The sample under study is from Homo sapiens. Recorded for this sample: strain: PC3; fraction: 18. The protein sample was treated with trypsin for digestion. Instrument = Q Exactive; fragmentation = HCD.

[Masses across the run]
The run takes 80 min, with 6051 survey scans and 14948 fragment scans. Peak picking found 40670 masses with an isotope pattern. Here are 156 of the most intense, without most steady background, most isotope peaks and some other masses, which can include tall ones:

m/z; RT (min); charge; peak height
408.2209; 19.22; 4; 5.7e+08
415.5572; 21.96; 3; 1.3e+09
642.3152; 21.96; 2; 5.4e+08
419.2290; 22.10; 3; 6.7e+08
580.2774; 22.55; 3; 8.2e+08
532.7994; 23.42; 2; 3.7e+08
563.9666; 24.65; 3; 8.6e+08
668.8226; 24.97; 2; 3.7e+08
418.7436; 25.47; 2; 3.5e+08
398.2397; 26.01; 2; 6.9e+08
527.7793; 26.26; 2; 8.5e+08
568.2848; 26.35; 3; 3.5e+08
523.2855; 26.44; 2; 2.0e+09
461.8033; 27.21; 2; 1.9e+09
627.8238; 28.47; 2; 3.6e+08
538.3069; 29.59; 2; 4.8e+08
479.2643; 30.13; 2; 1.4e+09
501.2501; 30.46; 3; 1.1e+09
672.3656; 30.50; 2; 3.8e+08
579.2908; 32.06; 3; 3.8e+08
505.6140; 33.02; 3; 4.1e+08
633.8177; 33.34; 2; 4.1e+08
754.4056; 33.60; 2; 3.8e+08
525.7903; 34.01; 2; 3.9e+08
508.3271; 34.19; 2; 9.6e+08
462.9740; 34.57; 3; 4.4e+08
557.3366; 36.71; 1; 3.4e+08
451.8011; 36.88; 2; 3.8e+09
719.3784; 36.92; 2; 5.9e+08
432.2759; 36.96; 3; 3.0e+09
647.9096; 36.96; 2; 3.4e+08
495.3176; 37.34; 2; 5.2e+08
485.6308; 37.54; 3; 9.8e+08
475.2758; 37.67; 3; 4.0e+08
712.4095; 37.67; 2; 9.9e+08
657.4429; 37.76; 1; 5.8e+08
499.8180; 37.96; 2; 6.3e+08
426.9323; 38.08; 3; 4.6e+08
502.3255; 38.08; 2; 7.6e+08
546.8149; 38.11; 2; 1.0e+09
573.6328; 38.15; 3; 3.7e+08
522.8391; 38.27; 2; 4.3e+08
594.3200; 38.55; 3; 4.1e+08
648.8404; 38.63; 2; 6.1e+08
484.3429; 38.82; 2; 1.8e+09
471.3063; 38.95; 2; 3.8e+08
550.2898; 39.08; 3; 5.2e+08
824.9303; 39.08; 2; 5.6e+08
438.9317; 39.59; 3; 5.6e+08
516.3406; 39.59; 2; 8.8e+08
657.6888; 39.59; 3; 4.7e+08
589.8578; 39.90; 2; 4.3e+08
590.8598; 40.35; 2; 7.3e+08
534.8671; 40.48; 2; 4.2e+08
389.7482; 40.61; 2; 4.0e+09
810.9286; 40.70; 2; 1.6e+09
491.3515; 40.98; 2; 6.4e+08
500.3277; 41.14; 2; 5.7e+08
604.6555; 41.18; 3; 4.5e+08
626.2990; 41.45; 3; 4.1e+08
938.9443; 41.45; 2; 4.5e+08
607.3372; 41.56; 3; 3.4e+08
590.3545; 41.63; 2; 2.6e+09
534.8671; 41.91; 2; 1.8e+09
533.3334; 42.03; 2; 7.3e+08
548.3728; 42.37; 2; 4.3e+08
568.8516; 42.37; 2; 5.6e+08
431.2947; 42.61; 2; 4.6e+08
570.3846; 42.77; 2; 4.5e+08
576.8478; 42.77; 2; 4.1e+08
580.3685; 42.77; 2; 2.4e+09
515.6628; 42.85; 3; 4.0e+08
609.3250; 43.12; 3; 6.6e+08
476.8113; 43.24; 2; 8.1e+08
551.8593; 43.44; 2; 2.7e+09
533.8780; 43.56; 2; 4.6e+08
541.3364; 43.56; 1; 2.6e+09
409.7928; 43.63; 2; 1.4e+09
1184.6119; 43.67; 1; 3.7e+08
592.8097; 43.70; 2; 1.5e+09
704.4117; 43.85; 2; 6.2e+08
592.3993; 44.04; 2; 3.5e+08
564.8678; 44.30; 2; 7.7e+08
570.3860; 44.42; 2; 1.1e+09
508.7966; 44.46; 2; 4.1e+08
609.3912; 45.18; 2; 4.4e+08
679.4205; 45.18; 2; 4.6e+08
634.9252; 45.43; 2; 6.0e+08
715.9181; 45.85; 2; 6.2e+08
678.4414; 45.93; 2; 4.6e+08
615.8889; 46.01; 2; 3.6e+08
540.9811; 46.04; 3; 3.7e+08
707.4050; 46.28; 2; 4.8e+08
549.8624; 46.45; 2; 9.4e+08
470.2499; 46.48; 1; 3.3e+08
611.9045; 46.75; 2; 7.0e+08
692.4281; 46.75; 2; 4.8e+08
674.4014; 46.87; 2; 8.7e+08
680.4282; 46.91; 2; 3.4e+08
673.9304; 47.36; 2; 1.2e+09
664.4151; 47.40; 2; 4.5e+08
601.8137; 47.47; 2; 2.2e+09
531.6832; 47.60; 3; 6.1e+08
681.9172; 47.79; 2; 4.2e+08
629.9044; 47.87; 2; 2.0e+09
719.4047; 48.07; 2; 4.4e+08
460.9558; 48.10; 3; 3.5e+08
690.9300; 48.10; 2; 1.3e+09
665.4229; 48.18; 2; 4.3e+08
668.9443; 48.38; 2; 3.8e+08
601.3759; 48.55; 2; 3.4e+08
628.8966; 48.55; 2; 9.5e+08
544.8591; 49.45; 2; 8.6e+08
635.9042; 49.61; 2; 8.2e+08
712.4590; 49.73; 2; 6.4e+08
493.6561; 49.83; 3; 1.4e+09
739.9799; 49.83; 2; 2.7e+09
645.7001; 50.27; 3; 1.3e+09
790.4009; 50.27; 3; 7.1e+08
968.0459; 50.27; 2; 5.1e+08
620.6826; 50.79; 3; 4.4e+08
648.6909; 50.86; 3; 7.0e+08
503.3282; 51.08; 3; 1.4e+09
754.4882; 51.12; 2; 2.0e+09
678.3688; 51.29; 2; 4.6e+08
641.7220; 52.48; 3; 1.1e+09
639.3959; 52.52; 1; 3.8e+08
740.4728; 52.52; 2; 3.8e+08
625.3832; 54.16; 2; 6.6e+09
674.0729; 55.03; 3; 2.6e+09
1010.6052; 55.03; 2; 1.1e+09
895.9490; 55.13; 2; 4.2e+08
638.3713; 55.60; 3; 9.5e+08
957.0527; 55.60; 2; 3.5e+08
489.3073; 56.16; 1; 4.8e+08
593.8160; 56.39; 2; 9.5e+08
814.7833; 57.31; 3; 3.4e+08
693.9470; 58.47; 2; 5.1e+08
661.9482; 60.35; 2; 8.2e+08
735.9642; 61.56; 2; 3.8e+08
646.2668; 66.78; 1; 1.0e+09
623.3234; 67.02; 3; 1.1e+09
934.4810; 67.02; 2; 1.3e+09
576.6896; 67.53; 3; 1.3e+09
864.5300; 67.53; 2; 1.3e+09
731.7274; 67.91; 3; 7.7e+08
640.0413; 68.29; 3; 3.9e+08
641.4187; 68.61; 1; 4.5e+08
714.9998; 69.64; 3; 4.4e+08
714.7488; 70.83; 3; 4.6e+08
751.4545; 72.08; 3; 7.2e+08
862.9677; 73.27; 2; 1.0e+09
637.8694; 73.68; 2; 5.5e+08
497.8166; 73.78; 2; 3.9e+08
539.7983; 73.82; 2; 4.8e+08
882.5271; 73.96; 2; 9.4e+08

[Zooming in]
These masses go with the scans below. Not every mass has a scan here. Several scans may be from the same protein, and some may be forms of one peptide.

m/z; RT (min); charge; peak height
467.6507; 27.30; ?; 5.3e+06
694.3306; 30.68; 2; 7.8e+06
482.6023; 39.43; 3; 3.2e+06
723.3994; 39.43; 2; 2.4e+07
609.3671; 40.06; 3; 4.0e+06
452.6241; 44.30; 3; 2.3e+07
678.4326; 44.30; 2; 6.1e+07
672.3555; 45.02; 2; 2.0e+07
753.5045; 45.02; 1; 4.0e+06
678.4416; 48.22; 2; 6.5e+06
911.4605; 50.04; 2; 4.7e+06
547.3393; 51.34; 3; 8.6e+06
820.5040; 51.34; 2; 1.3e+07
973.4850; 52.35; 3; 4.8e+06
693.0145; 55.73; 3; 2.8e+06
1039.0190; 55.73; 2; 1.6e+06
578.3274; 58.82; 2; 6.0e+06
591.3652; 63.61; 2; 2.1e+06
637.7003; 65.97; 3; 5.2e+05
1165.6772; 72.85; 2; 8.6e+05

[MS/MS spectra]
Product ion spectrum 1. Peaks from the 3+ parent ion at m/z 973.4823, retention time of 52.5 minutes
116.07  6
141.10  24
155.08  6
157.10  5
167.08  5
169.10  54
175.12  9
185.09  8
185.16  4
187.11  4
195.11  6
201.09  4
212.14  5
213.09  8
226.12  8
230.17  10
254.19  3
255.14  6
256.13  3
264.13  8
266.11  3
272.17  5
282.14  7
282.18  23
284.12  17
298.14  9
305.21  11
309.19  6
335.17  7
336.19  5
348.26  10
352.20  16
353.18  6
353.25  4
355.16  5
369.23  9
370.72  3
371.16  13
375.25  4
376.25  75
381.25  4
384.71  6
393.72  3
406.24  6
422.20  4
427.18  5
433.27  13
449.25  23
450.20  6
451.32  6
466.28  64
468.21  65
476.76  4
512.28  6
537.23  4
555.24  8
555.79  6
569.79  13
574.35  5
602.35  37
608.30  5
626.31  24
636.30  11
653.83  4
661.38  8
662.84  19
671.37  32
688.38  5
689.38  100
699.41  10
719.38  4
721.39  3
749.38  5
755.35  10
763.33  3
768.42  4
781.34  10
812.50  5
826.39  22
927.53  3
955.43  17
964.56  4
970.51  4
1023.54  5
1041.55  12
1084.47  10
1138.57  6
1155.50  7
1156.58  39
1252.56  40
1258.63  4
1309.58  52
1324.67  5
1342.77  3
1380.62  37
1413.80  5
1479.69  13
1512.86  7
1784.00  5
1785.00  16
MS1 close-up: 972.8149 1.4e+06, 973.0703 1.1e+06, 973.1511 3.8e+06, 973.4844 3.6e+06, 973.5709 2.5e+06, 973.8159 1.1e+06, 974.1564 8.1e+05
Putative peptide: [+304.2071]-APESPPSADPALVAGPAEEAEC[+57.0215]PPPR isolated at M+2 [very strong]
From: DNA-directed RNA polymerase II subunit GRINL1A, isoforms 4/5 (POLR2M, Q6EEV4)
Peaks accounted for: 141.10 [internal PA-CO], 155.08 [internal GP], 157.10 [internal SP-CO], 167.08 [internal SP-H2O], 169.10 [internal PA], 175.12 [y1], 185.09 [internal SP], 195.11 [internal PP], 201.09 [internal AE], 213.09 [internal DP], 226.12 [internal AGP], 255.14 [y2-NH3], 256.13 [internal PSA], 264.13 [internal SPP-H2O], 272.17 [y2], 282.14 [internal SPP], 282.18 [internal PAL], 284.12 [internal ADP], 298.14 [internal PAE], 305.21 [intact tag], 348.26 [a1], 352.20 [y3-NH3], 353.18 [internal PPSA], 355.16 [internal ADPA], 369.23 [y3], 371.16 [internal PSAD], 376.25 [b1], 381.25 [internal PALV], 427.18 [internal PAEE], 449.25 [y4-NH3], 466.28 [y4], 468.21 [internal PPSAD], 574.35 [a3], 602.35 [b3], 626.31 [y5], 661.38 [a4], 671.37 [b4-H2O], 689.38 [b4], 755.35 [y6], 768.42 [b5-H2O], 826.39 [y7], 955.43 [y8], 970.51 [b7], 1023.54 [b8-H2O], 1041.55 [b8], 1084.47 [y9], 1138.57 [b9-H2O], 1155.50 [y10], 1156.58 [b9], 1252.56 [y11], 1309.58 [y12], 1324.67 [b11], 1380.62 [y13], 1479.69 [y14]

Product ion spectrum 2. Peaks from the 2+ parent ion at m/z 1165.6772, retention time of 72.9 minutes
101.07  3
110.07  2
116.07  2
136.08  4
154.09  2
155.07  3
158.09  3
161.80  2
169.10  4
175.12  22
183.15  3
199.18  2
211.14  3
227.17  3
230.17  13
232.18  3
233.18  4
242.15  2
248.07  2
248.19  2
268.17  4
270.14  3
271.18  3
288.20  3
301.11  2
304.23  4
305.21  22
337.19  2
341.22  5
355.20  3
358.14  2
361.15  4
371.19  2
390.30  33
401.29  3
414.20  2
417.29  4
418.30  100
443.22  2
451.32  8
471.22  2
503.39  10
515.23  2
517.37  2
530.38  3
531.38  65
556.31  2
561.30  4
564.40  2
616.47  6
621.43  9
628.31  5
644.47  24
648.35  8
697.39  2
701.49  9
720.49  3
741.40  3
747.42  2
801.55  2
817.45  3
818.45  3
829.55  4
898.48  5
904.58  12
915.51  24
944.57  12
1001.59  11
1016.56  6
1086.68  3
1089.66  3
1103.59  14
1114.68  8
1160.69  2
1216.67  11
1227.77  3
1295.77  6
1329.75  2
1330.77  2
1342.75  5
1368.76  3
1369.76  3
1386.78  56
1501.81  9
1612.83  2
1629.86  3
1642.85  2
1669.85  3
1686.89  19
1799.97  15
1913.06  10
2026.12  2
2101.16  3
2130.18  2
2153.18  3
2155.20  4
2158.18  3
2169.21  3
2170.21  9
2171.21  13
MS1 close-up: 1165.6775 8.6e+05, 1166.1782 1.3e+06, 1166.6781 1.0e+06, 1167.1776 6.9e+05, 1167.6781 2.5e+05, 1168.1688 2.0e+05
Putative peptide: [+304.2071]-LIIGQN[+0.9840]GILSTPAVSC[+57.0215]IIR [very strong]
From: Phosphoglucomutase-like protein 5 (PGM5, Q15124)
Peaks accounted for: 101.07 [imm. Q], 158.09 [y1-NH3], 169.10 [internal PA], 175.12 [y1], 199.18 [internal II-CO], 227.17 [internal II], 248.07 [internal SC[+57.0215]], 268.17 [internal PAV], 270.14 [internal TPA], 271.18 [y2-NH3], 288.20 [y2], 301.11 [internal GQN[+0.9840]], 305.21 [intact tag], 355.20 [internal PAVS], 358.14 [internal GQN[+0.9840]G], 361.15 [internal SC[+57.0215]I], 390.30 [a1], 401.29 [y3], 414.20 [internal IGQN[+0.9840]], 418.30 [b1], 503.39 [a2], 515.23 [internal PAVSC[+57.0215]], 531.38 [b2], 616.47 [a3], 628.31 [internal PAVSC[+57.0215]I], 644.47 [b3], 648.35 [y5], 701.49 [b4], 747.42 [y6], 801.55 [a5], 818.45 [y7], 829.55 [b5], 898.48 [y8-NH3], 915.51 [y8], 944.57 [b6], 1001.59 [b7], 1016.56 [y9], 1086.68 [a8], 1103.59 [y10], 1114.68 [b8], 1216.67 [y11], 1227.77 [b9], 1329.75 [y12], 1368.76 [y13-H2O], 1369.76 [y13-NH3], 1386.78 [y13], 1501.81 [y14], 1612.83 [y15-NH3], 1629.86 [y15], 1669.85 [y16-NH3], 1686.89 [y16], 1799.97 [y17], 1913.06 [y18], 2026.12 [b17-NH3]

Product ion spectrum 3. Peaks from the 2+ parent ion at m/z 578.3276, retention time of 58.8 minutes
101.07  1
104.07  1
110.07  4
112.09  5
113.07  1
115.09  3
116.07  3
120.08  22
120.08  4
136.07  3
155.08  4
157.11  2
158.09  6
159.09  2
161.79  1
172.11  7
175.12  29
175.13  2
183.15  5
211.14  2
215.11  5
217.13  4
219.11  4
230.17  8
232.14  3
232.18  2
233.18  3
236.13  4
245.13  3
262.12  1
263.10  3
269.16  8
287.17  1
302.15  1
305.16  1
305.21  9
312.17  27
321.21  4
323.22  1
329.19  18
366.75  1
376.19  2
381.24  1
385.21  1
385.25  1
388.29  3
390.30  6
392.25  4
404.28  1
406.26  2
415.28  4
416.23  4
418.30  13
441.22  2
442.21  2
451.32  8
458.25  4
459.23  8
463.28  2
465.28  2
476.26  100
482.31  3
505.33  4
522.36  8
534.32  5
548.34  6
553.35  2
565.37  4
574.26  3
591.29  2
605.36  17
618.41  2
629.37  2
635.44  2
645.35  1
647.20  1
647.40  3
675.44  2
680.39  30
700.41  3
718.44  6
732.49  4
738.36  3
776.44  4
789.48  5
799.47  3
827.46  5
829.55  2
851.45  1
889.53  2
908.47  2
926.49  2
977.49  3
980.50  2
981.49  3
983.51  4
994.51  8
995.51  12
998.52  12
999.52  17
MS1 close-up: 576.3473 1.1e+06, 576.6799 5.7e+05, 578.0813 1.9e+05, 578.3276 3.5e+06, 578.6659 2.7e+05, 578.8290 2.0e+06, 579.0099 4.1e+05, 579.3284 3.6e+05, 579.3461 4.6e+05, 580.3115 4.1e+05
Putative peptide: [+304.2071]-LFDFPGR [very strong]
From: Protein RCC2 (RCC2, Q9P258)
Peaks accounted for: 112.09 [imm. R-NH3], 120.08 [imm. F], 155.08 [internal PG], 157.11 [y1-H2O], 158.09 [y1-NH3], 175.12 [y1], 215.11 [y2-NH3], 217.13 [internal FP-CO], 232.14 [y2], 245.13 [internal FP], 263.10 [internal FD], 302.15 [internal FPG], 305.21 [intact tag], 312.17 [y3-NH3], 329.19 [y3], 390.30 [a1], 418.30 [b1], 458.25 [y4-H2O], 459.23 [y4-NH3], 476.26 [y4], 565.37 [b2], 574.26 [y5-NH3], 591.29 [y5], 680.39 [b3], 738.36 [y6], 799.47 [a4], 827.46 [b4]
Further peaks fit a co-eluting peptide: [+304.2071]-SAAAIALPPIAK[+304.2071], charge 3, m/z 577.71; its peaks: 451.32 [y1], 463.28 [b2], 522.36 [y2], 534.32 [b3], 605.36 [b4], 635.44 [y3], 718.44 [b5], 732.49 [y4], 789.48 [b6], 829.55 [y5]

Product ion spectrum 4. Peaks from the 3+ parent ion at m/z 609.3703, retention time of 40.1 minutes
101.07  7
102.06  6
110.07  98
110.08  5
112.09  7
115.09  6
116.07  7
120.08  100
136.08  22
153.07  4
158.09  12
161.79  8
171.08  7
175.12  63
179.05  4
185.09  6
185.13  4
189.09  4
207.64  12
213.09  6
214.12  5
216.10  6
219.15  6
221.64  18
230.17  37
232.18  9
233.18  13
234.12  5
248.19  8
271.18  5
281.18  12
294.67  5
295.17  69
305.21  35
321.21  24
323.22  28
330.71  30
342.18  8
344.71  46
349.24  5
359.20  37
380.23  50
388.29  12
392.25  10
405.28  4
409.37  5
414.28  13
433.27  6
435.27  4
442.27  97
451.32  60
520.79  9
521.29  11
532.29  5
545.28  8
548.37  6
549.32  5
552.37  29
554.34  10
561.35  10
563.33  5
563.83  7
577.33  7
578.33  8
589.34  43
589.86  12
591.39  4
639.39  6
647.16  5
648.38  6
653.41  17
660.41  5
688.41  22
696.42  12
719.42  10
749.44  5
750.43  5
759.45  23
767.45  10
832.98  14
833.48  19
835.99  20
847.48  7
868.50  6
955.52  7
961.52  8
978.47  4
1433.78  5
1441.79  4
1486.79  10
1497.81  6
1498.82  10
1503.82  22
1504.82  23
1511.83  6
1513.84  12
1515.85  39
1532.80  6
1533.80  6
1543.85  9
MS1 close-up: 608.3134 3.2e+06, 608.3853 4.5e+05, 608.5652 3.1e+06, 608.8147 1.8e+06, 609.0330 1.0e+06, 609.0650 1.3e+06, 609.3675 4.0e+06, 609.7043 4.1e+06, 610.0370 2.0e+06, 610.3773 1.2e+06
Putative peptide: [+304.2071]-QK[+304.2071]NQAVNFLR [very strong]
From: Charged multivesicular body protein 1b (CHMP1B, Q7LBR1)
Peaks accounted for: 101.07 [imm. Q], 112.09 [imm. R-NH3], 120.08 [imm. F], 158.09 [y1-NH3], 175.12 [y1], 271.18 [y2-NH3], 305.21 [intact tag], 405.28 [a1], 433.27 [b1], 435.27 [y3], 532.29 [y4-NH3], 549.32 [y4], 554.34 [b4(2+)], 589.86 [b5(2+)], 639.39 [b6(2+)], 648.38 [y5], 696.42 [b7(2+)], 719.42 [y6], 847.48 [y7], 961.52 [y8]
Further peaks fit a co-eluting peptide: [+304.2071]-HFVALSTNTTK[+304.2071], charge 3, m/z 609.69; its peaks: 451.32 [y1], 552.37 [y2], 589.34 [b2], 653.41 [y3], 688.41 [b3], 759.45 [b4], 767.45 [y4], 868.50 [y5]

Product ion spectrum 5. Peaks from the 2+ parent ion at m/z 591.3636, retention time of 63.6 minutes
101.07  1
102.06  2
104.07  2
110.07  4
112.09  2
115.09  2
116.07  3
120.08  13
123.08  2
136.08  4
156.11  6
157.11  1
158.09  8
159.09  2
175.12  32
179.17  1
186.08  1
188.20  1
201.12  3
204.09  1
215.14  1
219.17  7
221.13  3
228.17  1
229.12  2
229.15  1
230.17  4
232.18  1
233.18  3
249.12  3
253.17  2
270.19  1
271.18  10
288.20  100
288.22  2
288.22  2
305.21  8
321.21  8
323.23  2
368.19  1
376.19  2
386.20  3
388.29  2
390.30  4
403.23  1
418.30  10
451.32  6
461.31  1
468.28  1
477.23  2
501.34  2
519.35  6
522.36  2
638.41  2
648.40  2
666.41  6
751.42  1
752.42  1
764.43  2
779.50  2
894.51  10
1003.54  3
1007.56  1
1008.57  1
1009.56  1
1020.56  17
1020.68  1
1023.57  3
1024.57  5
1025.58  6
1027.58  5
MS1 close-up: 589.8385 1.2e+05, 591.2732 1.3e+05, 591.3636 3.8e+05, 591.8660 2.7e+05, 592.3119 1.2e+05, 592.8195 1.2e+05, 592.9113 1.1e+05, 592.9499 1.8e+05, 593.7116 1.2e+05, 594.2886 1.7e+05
Putative peptide: [+304.2071]-LTFLDLR [very strong]
From: Leucine-rich repeat-containing protein 40 (LRRC40, Q9H9A6)
Peaks accounted for: 112.09 [imm. R-NH3], 120.08 [imm. F], 157.11 [y1-H2O], 158.09 [y1-NH3], 175.12 [y1], 201.12 [internal LD-CO], 221.13 [internal TF-CO], 229.12 [internal LD], 249.12 [internal TF], 270.19 [y2-H2O], 271.18 [y2-NH3], 288.20 [y2], 305.21 [intact tag], 376.19 [internal FLD], 386.20 [y3-NH3], 390.30 [a1], 403.23 [y3], 418.30 [b1], 477.23 [internal TFLD], 501.34 [b2-H2O], 519.35 [b2], 648.40 [b3-H2O], 666.41 [b3], 764.43 [y6], 779.50 [b4]

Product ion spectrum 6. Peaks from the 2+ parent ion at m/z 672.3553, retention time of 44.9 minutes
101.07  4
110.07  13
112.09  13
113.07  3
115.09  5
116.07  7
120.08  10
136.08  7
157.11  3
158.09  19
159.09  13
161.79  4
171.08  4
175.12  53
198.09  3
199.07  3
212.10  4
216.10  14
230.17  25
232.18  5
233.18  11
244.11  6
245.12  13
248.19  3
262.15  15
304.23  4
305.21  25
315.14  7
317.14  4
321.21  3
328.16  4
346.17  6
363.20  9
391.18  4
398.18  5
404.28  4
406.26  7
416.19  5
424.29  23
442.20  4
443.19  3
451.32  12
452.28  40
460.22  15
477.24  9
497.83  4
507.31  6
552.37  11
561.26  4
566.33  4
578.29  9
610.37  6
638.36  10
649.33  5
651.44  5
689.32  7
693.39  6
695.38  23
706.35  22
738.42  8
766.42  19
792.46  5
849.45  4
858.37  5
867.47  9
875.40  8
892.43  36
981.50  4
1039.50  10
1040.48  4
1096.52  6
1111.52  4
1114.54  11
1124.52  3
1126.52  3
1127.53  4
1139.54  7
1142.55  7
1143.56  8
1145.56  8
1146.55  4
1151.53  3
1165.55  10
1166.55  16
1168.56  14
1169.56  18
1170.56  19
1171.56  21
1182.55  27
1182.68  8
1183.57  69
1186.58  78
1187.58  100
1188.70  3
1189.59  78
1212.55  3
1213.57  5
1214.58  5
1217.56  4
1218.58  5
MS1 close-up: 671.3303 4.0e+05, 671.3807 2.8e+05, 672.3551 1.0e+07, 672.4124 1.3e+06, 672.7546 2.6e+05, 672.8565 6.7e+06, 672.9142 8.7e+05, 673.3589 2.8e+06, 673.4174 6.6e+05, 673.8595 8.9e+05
Putative peptide: [+304.2071]-FWGATNTSR [very strong]
From: Protein RCC2 (RCC2, Q9P258)
Peaks accounted for: 112.09 [imm. R-NH3], 120.08 [imm. F], 157.11 [y1-H2O], 158.09 [y1-NH3], 159.09 [imm. W], 175.12 [y1], 245.12 [y2-NH3], 262.15 [y2], 305.21 [intact tag], 315.14 [internal WGA], 317.14 [internal TNT], 346.17 [y3-NH3], 363.20 [y3], 416.19 [internal WGAT], 424.29 [a1], 452.28 [b1], 460.22 [y4-NH3], 477.24 [y4], 561.26 [y5-NH3], 578.29 [y5], 610.37 [a2], 638.36 [b2], 649.33 [y6], 689.32 [y7-NH3], 695.38 [b3], 706.35 [y7], 738.42 [a4], 766.42 [b4], 849.45 [b5-H2O], 867.47 [b5], 875.40 [y8-NH3], 892.43 [y8]

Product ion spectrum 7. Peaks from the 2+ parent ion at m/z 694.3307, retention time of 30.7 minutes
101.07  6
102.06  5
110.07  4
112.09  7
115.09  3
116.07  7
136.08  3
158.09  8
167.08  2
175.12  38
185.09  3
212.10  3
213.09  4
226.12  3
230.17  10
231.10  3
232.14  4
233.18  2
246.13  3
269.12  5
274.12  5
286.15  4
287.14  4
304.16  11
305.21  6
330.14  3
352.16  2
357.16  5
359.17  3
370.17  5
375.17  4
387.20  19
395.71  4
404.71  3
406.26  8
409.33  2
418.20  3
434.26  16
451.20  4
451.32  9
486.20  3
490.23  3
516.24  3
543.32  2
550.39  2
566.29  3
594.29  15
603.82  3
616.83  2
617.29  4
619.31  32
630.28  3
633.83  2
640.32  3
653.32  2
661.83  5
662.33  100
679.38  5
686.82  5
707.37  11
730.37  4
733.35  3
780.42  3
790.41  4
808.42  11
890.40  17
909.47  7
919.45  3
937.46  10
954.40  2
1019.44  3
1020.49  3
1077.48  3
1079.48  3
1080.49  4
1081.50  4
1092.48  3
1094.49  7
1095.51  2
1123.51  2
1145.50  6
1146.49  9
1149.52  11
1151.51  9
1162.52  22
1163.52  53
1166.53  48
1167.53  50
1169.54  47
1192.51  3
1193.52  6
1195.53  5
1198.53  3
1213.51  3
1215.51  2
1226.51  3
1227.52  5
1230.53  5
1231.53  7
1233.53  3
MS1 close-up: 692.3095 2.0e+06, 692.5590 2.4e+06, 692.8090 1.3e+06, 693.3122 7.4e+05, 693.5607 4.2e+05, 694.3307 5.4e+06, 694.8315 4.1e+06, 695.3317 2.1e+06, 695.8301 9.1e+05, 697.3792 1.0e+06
Putative peptide: [+304.2071]-EC[+57.0215]LTEM[+15.9949]ER [very strong]
From: Glucose-induced degradation protein 8 homolog (GID8, Q9NWU2)
Peaks accounted for: 102.06 [imm. E], 112.09 [imm. R-NH3], 158.09 [y1-NH3], 175.12 [y1], 286.15 [y2-H2O], 287.14 [y2-NH3], 304.16 [y2], 305.21 [intact tag], 387.20 [y3-CH4SO], 406.26 [a1], 434.26 [b1], 451.20 [y3], 516.24 [y4-CH4SO], 566.29 [a2], 594.29 [b2], 617.29 [y5-CH4SO], 662.33 [precursor-CH4SO(2+)], 679.38 [a3], 707.37 [b3], 730.37 [y6-CH4SO], 780.42 [a4], 790.41 [b4-H2O], 808.42 [b4], 890.40 [y7-CH4SO], 909.47 [a5], 919.45 [b5-H2O], 937.46 [b5], 954.40 [y7], 1020.49 [b6-CH4SO], 1195.53 [b7-H2O]

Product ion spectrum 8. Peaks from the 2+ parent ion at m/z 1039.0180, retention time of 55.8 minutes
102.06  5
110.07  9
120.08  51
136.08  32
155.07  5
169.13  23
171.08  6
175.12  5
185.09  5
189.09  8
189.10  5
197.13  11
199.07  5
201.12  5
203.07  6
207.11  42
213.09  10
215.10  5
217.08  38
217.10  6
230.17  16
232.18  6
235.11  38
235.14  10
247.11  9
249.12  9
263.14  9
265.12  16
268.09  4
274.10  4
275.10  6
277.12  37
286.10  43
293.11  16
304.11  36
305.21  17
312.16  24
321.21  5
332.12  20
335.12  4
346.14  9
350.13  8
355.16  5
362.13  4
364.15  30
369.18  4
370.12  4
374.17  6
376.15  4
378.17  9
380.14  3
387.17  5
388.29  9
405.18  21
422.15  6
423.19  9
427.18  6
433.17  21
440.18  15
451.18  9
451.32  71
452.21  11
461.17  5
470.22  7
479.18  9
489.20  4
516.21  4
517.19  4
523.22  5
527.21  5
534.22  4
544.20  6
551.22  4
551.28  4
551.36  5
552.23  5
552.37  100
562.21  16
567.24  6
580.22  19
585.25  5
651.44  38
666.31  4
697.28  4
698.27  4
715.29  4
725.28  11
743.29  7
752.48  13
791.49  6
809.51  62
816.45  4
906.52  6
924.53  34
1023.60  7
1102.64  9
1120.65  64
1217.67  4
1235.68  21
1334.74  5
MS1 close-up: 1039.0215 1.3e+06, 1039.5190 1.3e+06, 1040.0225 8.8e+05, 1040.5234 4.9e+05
Putative peptide: TDSFEYVDPVDGTVTK[+304.2071] [very strong]
From: Phosphoglucomutase-like protein 5 (PGM5, Q15124)
Peaks accounted for: 102.06 [imm. E], 120.08 [imm. F], 136.08 [imm. Y], 169.13 [internal PV-CO], 185.09 [internal DP-CO], 189.09 [a2], 197.13 [internal PV], 199.07 [b2-H2O], 201.12 [internal TV], 203.07 [internal DS], 207.11 [internal SF-CO], 213.09 [internal DP], 215.10 [internal VD], 217.08 [b2], 217.10 [internal SF-H2O], 235.11 [internal SF], 235.14 [internal YV-CO], 249.12 [internal FE-CO], 263.14 [internal YV], 265.12 [internal EY-CO], 274.10 [internal DGT], 275.10 [internal EY-H2O], 277.12 [internal FE], 286.10 [b3-H2O], 293.11 [internal EY], 304.11 [b3], 305.21 [intact tag], 312.16 [internal VDP], 332.12 [internal DSF-H2O], 346.14 [internal SFE-H2O], 350.13 [internal DSF], 364.15 [internal SFE], 369.18 [internal PVDG], 378.17 [internal YVD], 423.19 [a4], 427.18 [internal DPVD], 433.17 [b4-H2O], 440.18 [internal FEY], 451.18 [b4], 451.32 [y1], 470.22 [internal PVDGT], 479.18 [internal DSFE], 527.21 [internal SFEY], 552.23 [a5], 552.37 [y2], 562.21 [b5-H2O], 580.22 [b5], 651.44 [y3], 715.29 [a6], 725.28 [b6-H2O], 743.29 [b6], 752.48 [y4], 791.49 [y5-H2O], 809.51 [y5], 906.52 [y6-H2O], 924.53 [y6], 1023.60 [y7], 1102.64 [y8-H2O], 1120.65 [y8], 1217.67 [y9-H2O], 1235.68 [y9], 1334.74 [y10]

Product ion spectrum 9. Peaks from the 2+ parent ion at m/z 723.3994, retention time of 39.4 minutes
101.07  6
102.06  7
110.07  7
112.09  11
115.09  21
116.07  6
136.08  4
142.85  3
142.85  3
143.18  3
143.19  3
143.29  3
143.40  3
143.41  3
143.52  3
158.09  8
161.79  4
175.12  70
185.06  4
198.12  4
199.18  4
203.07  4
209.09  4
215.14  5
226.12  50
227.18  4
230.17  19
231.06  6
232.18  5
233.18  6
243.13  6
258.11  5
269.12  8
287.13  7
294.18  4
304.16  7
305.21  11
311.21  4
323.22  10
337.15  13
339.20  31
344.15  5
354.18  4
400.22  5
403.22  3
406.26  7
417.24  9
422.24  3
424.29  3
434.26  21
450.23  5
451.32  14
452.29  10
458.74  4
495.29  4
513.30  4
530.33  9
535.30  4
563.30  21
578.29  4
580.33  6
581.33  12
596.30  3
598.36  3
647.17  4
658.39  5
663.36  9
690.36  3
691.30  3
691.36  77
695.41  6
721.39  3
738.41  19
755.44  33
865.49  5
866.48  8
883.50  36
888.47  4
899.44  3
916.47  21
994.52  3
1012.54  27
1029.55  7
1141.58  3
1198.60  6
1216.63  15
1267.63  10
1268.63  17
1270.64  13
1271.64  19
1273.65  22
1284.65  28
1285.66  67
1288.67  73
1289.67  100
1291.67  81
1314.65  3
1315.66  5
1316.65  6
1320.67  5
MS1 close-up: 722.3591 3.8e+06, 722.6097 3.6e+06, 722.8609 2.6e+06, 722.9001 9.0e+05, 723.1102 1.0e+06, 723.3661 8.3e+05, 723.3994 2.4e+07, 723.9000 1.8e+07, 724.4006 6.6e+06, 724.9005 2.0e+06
Putative peptide: [+304.2071]-EEQPQLLER [very strong]
From: Glutamate-rich protein 5 (ERICH5, Q6P6B1)
Peaks accounted for: 101.07 [imm. Q], 102.06 [imm. E], 112.09 [imm. R-NH3], 158.09 [y1-NH3], 175.12 [y1], 287.13 [y2-NH3], 304.16 [y2], 305.21 [intact tag], 339.20 [internal PQL], 354.18 [internal QPQ], 400.22 [y3-NH3], 406.26 [a1], 417.24 [y3], 434.26 [b1], 452.29 [internal PQLL], 513.30 [y4-NH3], 530.33 [y4], 535.30 [a2], 563.30 [b2], 581.33 [internal PQLLE], 658.39 [y5], 663.36 [a3], 691.36 [b3], 738.41 [y6-NH3], 755.44 [y6], 865.49 [y7-H2O], 866.48 [y7-NH3], 883.50 [y7], 888.47 [a5], 899.44 [b5-NH3], 916.47 [b5], 994.52 [y8-H2O], 1012.54 [y8], 1029.55 [b6]

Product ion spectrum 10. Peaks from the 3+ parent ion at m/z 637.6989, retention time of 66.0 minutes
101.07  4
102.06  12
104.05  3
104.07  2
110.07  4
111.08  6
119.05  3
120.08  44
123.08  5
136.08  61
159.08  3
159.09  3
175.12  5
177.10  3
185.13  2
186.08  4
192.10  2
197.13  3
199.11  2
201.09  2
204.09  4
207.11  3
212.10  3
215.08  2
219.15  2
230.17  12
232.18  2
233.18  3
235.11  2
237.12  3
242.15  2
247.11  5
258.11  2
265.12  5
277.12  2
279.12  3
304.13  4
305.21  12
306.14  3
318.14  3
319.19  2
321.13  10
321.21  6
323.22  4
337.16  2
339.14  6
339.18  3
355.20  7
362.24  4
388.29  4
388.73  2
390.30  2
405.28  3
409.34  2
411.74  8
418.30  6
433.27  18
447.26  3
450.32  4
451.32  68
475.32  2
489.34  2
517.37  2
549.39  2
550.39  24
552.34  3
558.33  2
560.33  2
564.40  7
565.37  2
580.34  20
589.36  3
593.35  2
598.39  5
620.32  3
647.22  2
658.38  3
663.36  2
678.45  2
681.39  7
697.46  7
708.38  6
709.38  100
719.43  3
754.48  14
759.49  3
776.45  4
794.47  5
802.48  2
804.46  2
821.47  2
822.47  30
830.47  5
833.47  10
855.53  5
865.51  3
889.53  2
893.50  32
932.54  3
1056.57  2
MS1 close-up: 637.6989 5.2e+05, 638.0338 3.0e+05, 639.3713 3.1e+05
Putative peptide: [+304.2071]-GAFELAYTGFVK[+304.2071] [very strong]
From: tRNA (32-2'-O)-methyltransferase regulator THADA (THADA, Q6YHU6)
Peaks accounted for: 102.06 [imm. E], 120.08 [imm. F], 136.08 [imm. Y], 159.08 [internal TG], 185.13 [internal LA], 207.11 [internal AY-CO], 235.11 [internal AY], 237.12 [internal YT-CO], 247.11 [internal YT-H2O], 265.12 [internal YT], 277.12 [internal FE], 305.21 [intact tag], 306.14 [internal TGF], 362.24 [b1], 405.28 [a2], 433.27 [b2], 451.32 [y1], 550.39 [y2], 552.34 [a3], 580.34 [b3], 593.35 [y8-NH3(2+)], 681.39 [a4], 697.46 [y3], 709.38 [b4], 754.48 [y4], 794.47 [a5], 804.46 [b5-H2O], 822.47 [b5], 855.53 [y5], 865.51 [a6], 893.50 [b6], 1056.57 [b7]

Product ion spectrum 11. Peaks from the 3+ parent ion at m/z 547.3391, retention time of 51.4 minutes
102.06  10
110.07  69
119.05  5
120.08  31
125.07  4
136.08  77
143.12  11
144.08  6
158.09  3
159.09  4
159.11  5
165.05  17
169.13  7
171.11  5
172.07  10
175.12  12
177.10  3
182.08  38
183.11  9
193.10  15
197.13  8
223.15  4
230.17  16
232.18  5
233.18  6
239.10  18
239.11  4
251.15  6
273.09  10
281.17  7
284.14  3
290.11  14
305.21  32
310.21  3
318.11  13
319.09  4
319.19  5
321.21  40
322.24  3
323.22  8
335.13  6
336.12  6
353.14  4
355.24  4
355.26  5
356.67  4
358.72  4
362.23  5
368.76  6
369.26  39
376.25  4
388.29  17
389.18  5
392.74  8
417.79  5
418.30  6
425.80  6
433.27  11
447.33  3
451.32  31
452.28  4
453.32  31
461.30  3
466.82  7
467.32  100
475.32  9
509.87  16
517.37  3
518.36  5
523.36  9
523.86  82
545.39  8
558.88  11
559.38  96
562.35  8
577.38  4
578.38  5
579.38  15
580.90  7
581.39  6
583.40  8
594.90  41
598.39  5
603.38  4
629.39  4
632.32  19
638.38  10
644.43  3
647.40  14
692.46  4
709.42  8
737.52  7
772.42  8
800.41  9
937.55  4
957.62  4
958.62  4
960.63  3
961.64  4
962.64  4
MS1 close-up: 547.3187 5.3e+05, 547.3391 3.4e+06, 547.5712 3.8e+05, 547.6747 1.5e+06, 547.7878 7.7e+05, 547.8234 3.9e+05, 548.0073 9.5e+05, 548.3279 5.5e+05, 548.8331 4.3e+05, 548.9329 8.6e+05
Putative peptide: [+304.2071]-K[+304.2071]PVIAAVNGY [very strong]
From: Enoyl-CoA hydratase, mitochondrial (ECHS1, P30084)
Peaks accounted for: 136.08 [imm. Y], 182.08 [y1], 239.10 [y2], 305.21 [intact tag], 310.21 [internal PVI], 335.13 [y3-H2O], 336.12 [y3-NH3], 353.14 [y3], 369.26 [b1(2+)], 417.79 [b2(2+)], 452.28 [internal PVIAA], 467.32 [b3(2+)], 523.86 [b4(2+)], 559.38 [b5(2+)], 594.90 [b6(2+)], 644.43 [b7(2+)], 737.52 [b1]

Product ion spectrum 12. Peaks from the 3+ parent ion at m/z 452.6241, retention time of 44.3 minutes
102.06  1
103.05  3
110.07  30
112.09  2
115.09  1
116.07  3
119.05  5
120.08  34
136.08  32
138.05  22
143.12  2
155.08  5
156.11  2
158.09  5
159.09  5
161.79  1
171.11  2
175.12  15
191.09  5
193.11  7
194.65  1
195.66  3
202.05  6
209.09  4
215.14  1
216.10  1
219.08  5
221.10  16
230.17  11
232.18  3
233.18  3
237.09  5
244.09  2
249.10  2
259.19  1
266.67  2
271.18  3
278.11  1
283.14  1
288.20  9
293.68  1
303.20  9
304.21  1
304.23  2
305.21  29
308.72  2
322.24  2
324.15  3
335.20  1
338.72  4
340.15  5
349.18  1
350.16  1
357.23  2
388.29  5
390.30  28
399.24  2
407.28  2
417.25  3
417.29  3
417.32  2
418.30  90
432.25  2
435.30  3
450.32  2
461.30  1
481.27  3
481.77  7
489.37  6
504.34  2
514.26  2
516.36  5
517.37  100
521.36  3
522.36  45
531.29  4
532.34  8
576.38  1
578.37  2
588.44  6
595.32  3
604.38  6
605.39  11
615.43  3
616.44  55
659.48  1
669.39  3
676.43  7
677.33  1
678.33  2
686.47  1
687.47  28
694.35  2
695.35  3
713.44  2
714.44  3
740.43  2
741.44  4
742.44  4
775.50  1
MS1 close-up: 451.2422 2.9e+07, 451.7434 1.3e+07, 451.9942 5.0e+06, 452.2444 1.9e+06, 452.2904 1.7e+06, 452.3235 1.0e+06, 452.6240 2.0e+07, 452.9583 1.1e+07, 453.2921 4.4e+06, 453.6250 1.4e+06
Putative peptide: [+304.2071]-IVVAM[+15.9949]AK[+304.2071] [very strong]
From: Enoyl-CoA hydratase, mitochondrial (ECHS1, P30084)
Peaks accounted for: 143.12 [internal VA-CO], 171.11 [internal VA], 191.09 [internal AM[+15.9949]-CO], 219.08 [internal AM[+15.9949]], 303.20 [y3-CH4SO(2+)], 305.21 [intact tag], 335.20 [y3(2+)], 390.30 [a1], 418.30 [b1], 489.37 [a2], 504.34 [y2-H2O], 517.37 [b2], 522.36 [y2], 588.44 [a3], 605.39 [y3-CH4SO], 616.44 [b3], 659.48 [a4], 669.39 [y3], 676.43 [y4-CH4SO], 687.47 [b4], 740.43 [y4], 775.50 [y5-CH4SO]

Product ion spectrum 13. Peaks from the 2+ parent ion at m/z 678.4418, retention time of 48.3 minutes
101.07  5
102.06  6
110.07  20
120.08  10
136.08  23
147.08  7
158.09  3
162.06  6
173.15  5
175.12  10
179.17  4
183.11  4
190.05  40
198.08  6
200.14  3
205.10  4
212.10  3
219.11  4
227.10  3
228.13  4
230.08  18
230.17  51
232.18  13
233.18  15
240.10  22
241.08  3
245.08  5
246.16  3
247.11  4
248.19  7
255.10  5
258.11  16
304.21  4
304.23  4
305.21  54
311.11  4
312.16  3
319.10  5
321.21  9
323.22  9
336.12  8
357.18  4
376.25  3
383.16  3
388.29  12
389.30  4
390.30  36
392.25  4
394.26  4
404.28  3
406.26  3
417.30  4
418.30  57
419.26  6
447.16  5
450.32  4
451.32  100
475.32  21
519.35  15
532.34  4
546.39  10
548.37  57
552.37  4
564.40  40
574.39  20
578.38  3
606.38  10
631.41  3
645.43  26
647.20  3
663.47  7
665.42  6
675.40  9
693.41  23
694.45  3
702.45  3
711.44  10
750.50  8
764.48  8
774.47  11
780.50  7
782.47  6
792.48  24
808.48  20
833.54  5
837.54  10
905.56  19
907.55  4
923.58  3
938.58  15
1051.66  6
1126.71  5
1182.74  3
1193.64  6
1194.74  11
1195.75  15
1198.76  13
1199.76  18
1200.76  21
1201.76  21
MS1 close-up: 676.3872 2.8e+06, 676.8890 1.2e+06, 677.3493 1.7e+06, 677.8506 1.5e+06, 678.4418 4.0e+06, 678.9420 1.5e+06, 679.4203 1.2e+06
Putative peptide: [+304.2071]-LTSSVLK[+304.2071] [very strong]
From: Sepiapterin reductase (SPR, P35270) (or a close relative)
Peaks accounted for: 305.21 [intact tag], 390.30 [a1], 418.30 [b1], 451.32 [y1], 519.35 [b2], 546.39 [y2-H2O], 564.40 [y2], 578.38 [a3], 606.38 [b3], 663.47 [y3], 665.42 [a4], 675.40 [b4-H2O], 693.41 [b4], 750.50 [y4], 764.48 [a5], 774.47 [b5-H2O], 792.48 [b5], 837.54 [y5], 905.56 [b6], 938.58 [y6]

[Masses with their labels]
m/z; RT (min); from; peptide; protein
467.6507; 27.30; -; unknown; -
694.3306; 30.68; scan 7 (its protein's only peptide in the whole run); [+304.2071]-EC[+57.0215]LTEM[+15.9949]ER; GID8 (rests on one peptide)
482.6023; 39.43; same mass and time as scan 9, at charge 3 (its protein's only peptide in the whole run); [+304.2071]-EEQPQLLER; ERICH5 (rests on one peptide)
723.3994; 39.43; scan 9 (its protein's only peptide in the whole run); [+304.2071]-EEQPQLLER; ERICH5 (rests on one peptide)
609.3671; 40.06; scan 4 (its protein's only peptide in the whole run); [+304.2071]-QK[+304.2071]NQAVNFLR; CHMP1B (rests on one peptide)
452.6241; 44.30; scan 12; [+304.2071]-IVVAM[+15.9949]AK[+304.2071]; ECHS1
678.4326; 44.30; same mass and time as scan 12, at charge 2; [+304.2071]-IVVAM[+15.9949]AK[+304.2071]; ECHS1
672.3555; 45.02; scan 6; [+304.2071]-FWGATNTSR; RCC2
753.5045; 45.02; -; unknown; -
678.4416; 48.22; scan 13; [+304.2071]-LTSSVLK[+304.2071]; SPR (or a close relative)
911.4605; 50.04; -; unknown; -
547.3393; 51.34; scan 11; [+304.2071]-K[+304.2071]PVIAAVNGY; ECHS1
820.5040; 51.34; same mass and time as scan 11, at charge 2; [+304.2071]-K[+304.2071]PVIAAVNGY; ECHS1
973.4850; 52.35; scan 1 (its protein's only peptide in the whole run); [+304.2071]-APESPPSADPALVAGPAEEAEC[+57.0215]PPPR isolated at M+2; POLR2M (rests on one peptide)
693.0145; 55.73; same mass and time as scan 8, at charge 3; TDSFEYVDPVDGTVTK[+304.2071]; PGM5
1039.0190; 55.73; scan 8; TDSFEYVDPVDGTVTK[+304.2071]; PGM5
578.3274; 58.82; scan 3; [+304.2071]-LFDFPGR; RCC2
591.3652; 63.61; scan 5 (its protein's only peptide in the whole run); [+304.2071]-LTFLDLR; LRRC40 (rests on one peptide)
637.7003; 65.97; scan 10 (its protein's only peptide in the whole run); [+304.2071]-GAFELAYTGFVK[+304.2071]; THADA (rests on one peptide)
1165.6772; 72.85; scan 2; [+304.2071]-LIIGQN[+0.9840]GILSTPAVSC[+57.0215]IIR; PGM5

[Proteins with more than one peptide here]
- Scans 2 and 8: 2 peptides of Phosphoglucomutase-like protein 5 (PGM5, Q15124). These scans cover residues 91-109 and 476-491 of its 567 residues.
- Scans 3 and 6: 2 peptides of Protein RCC2 (RCC2, Q9P258). These scans cover residues 378-384 and 407-415 of its 522 residues.
- Scans 11 and 12: 2 peptides of Enoyl-CoA hydratase, mitochondrial (ECHS1, P30084). These scans cover residues 128-137 and 235-241 of its 290 residues.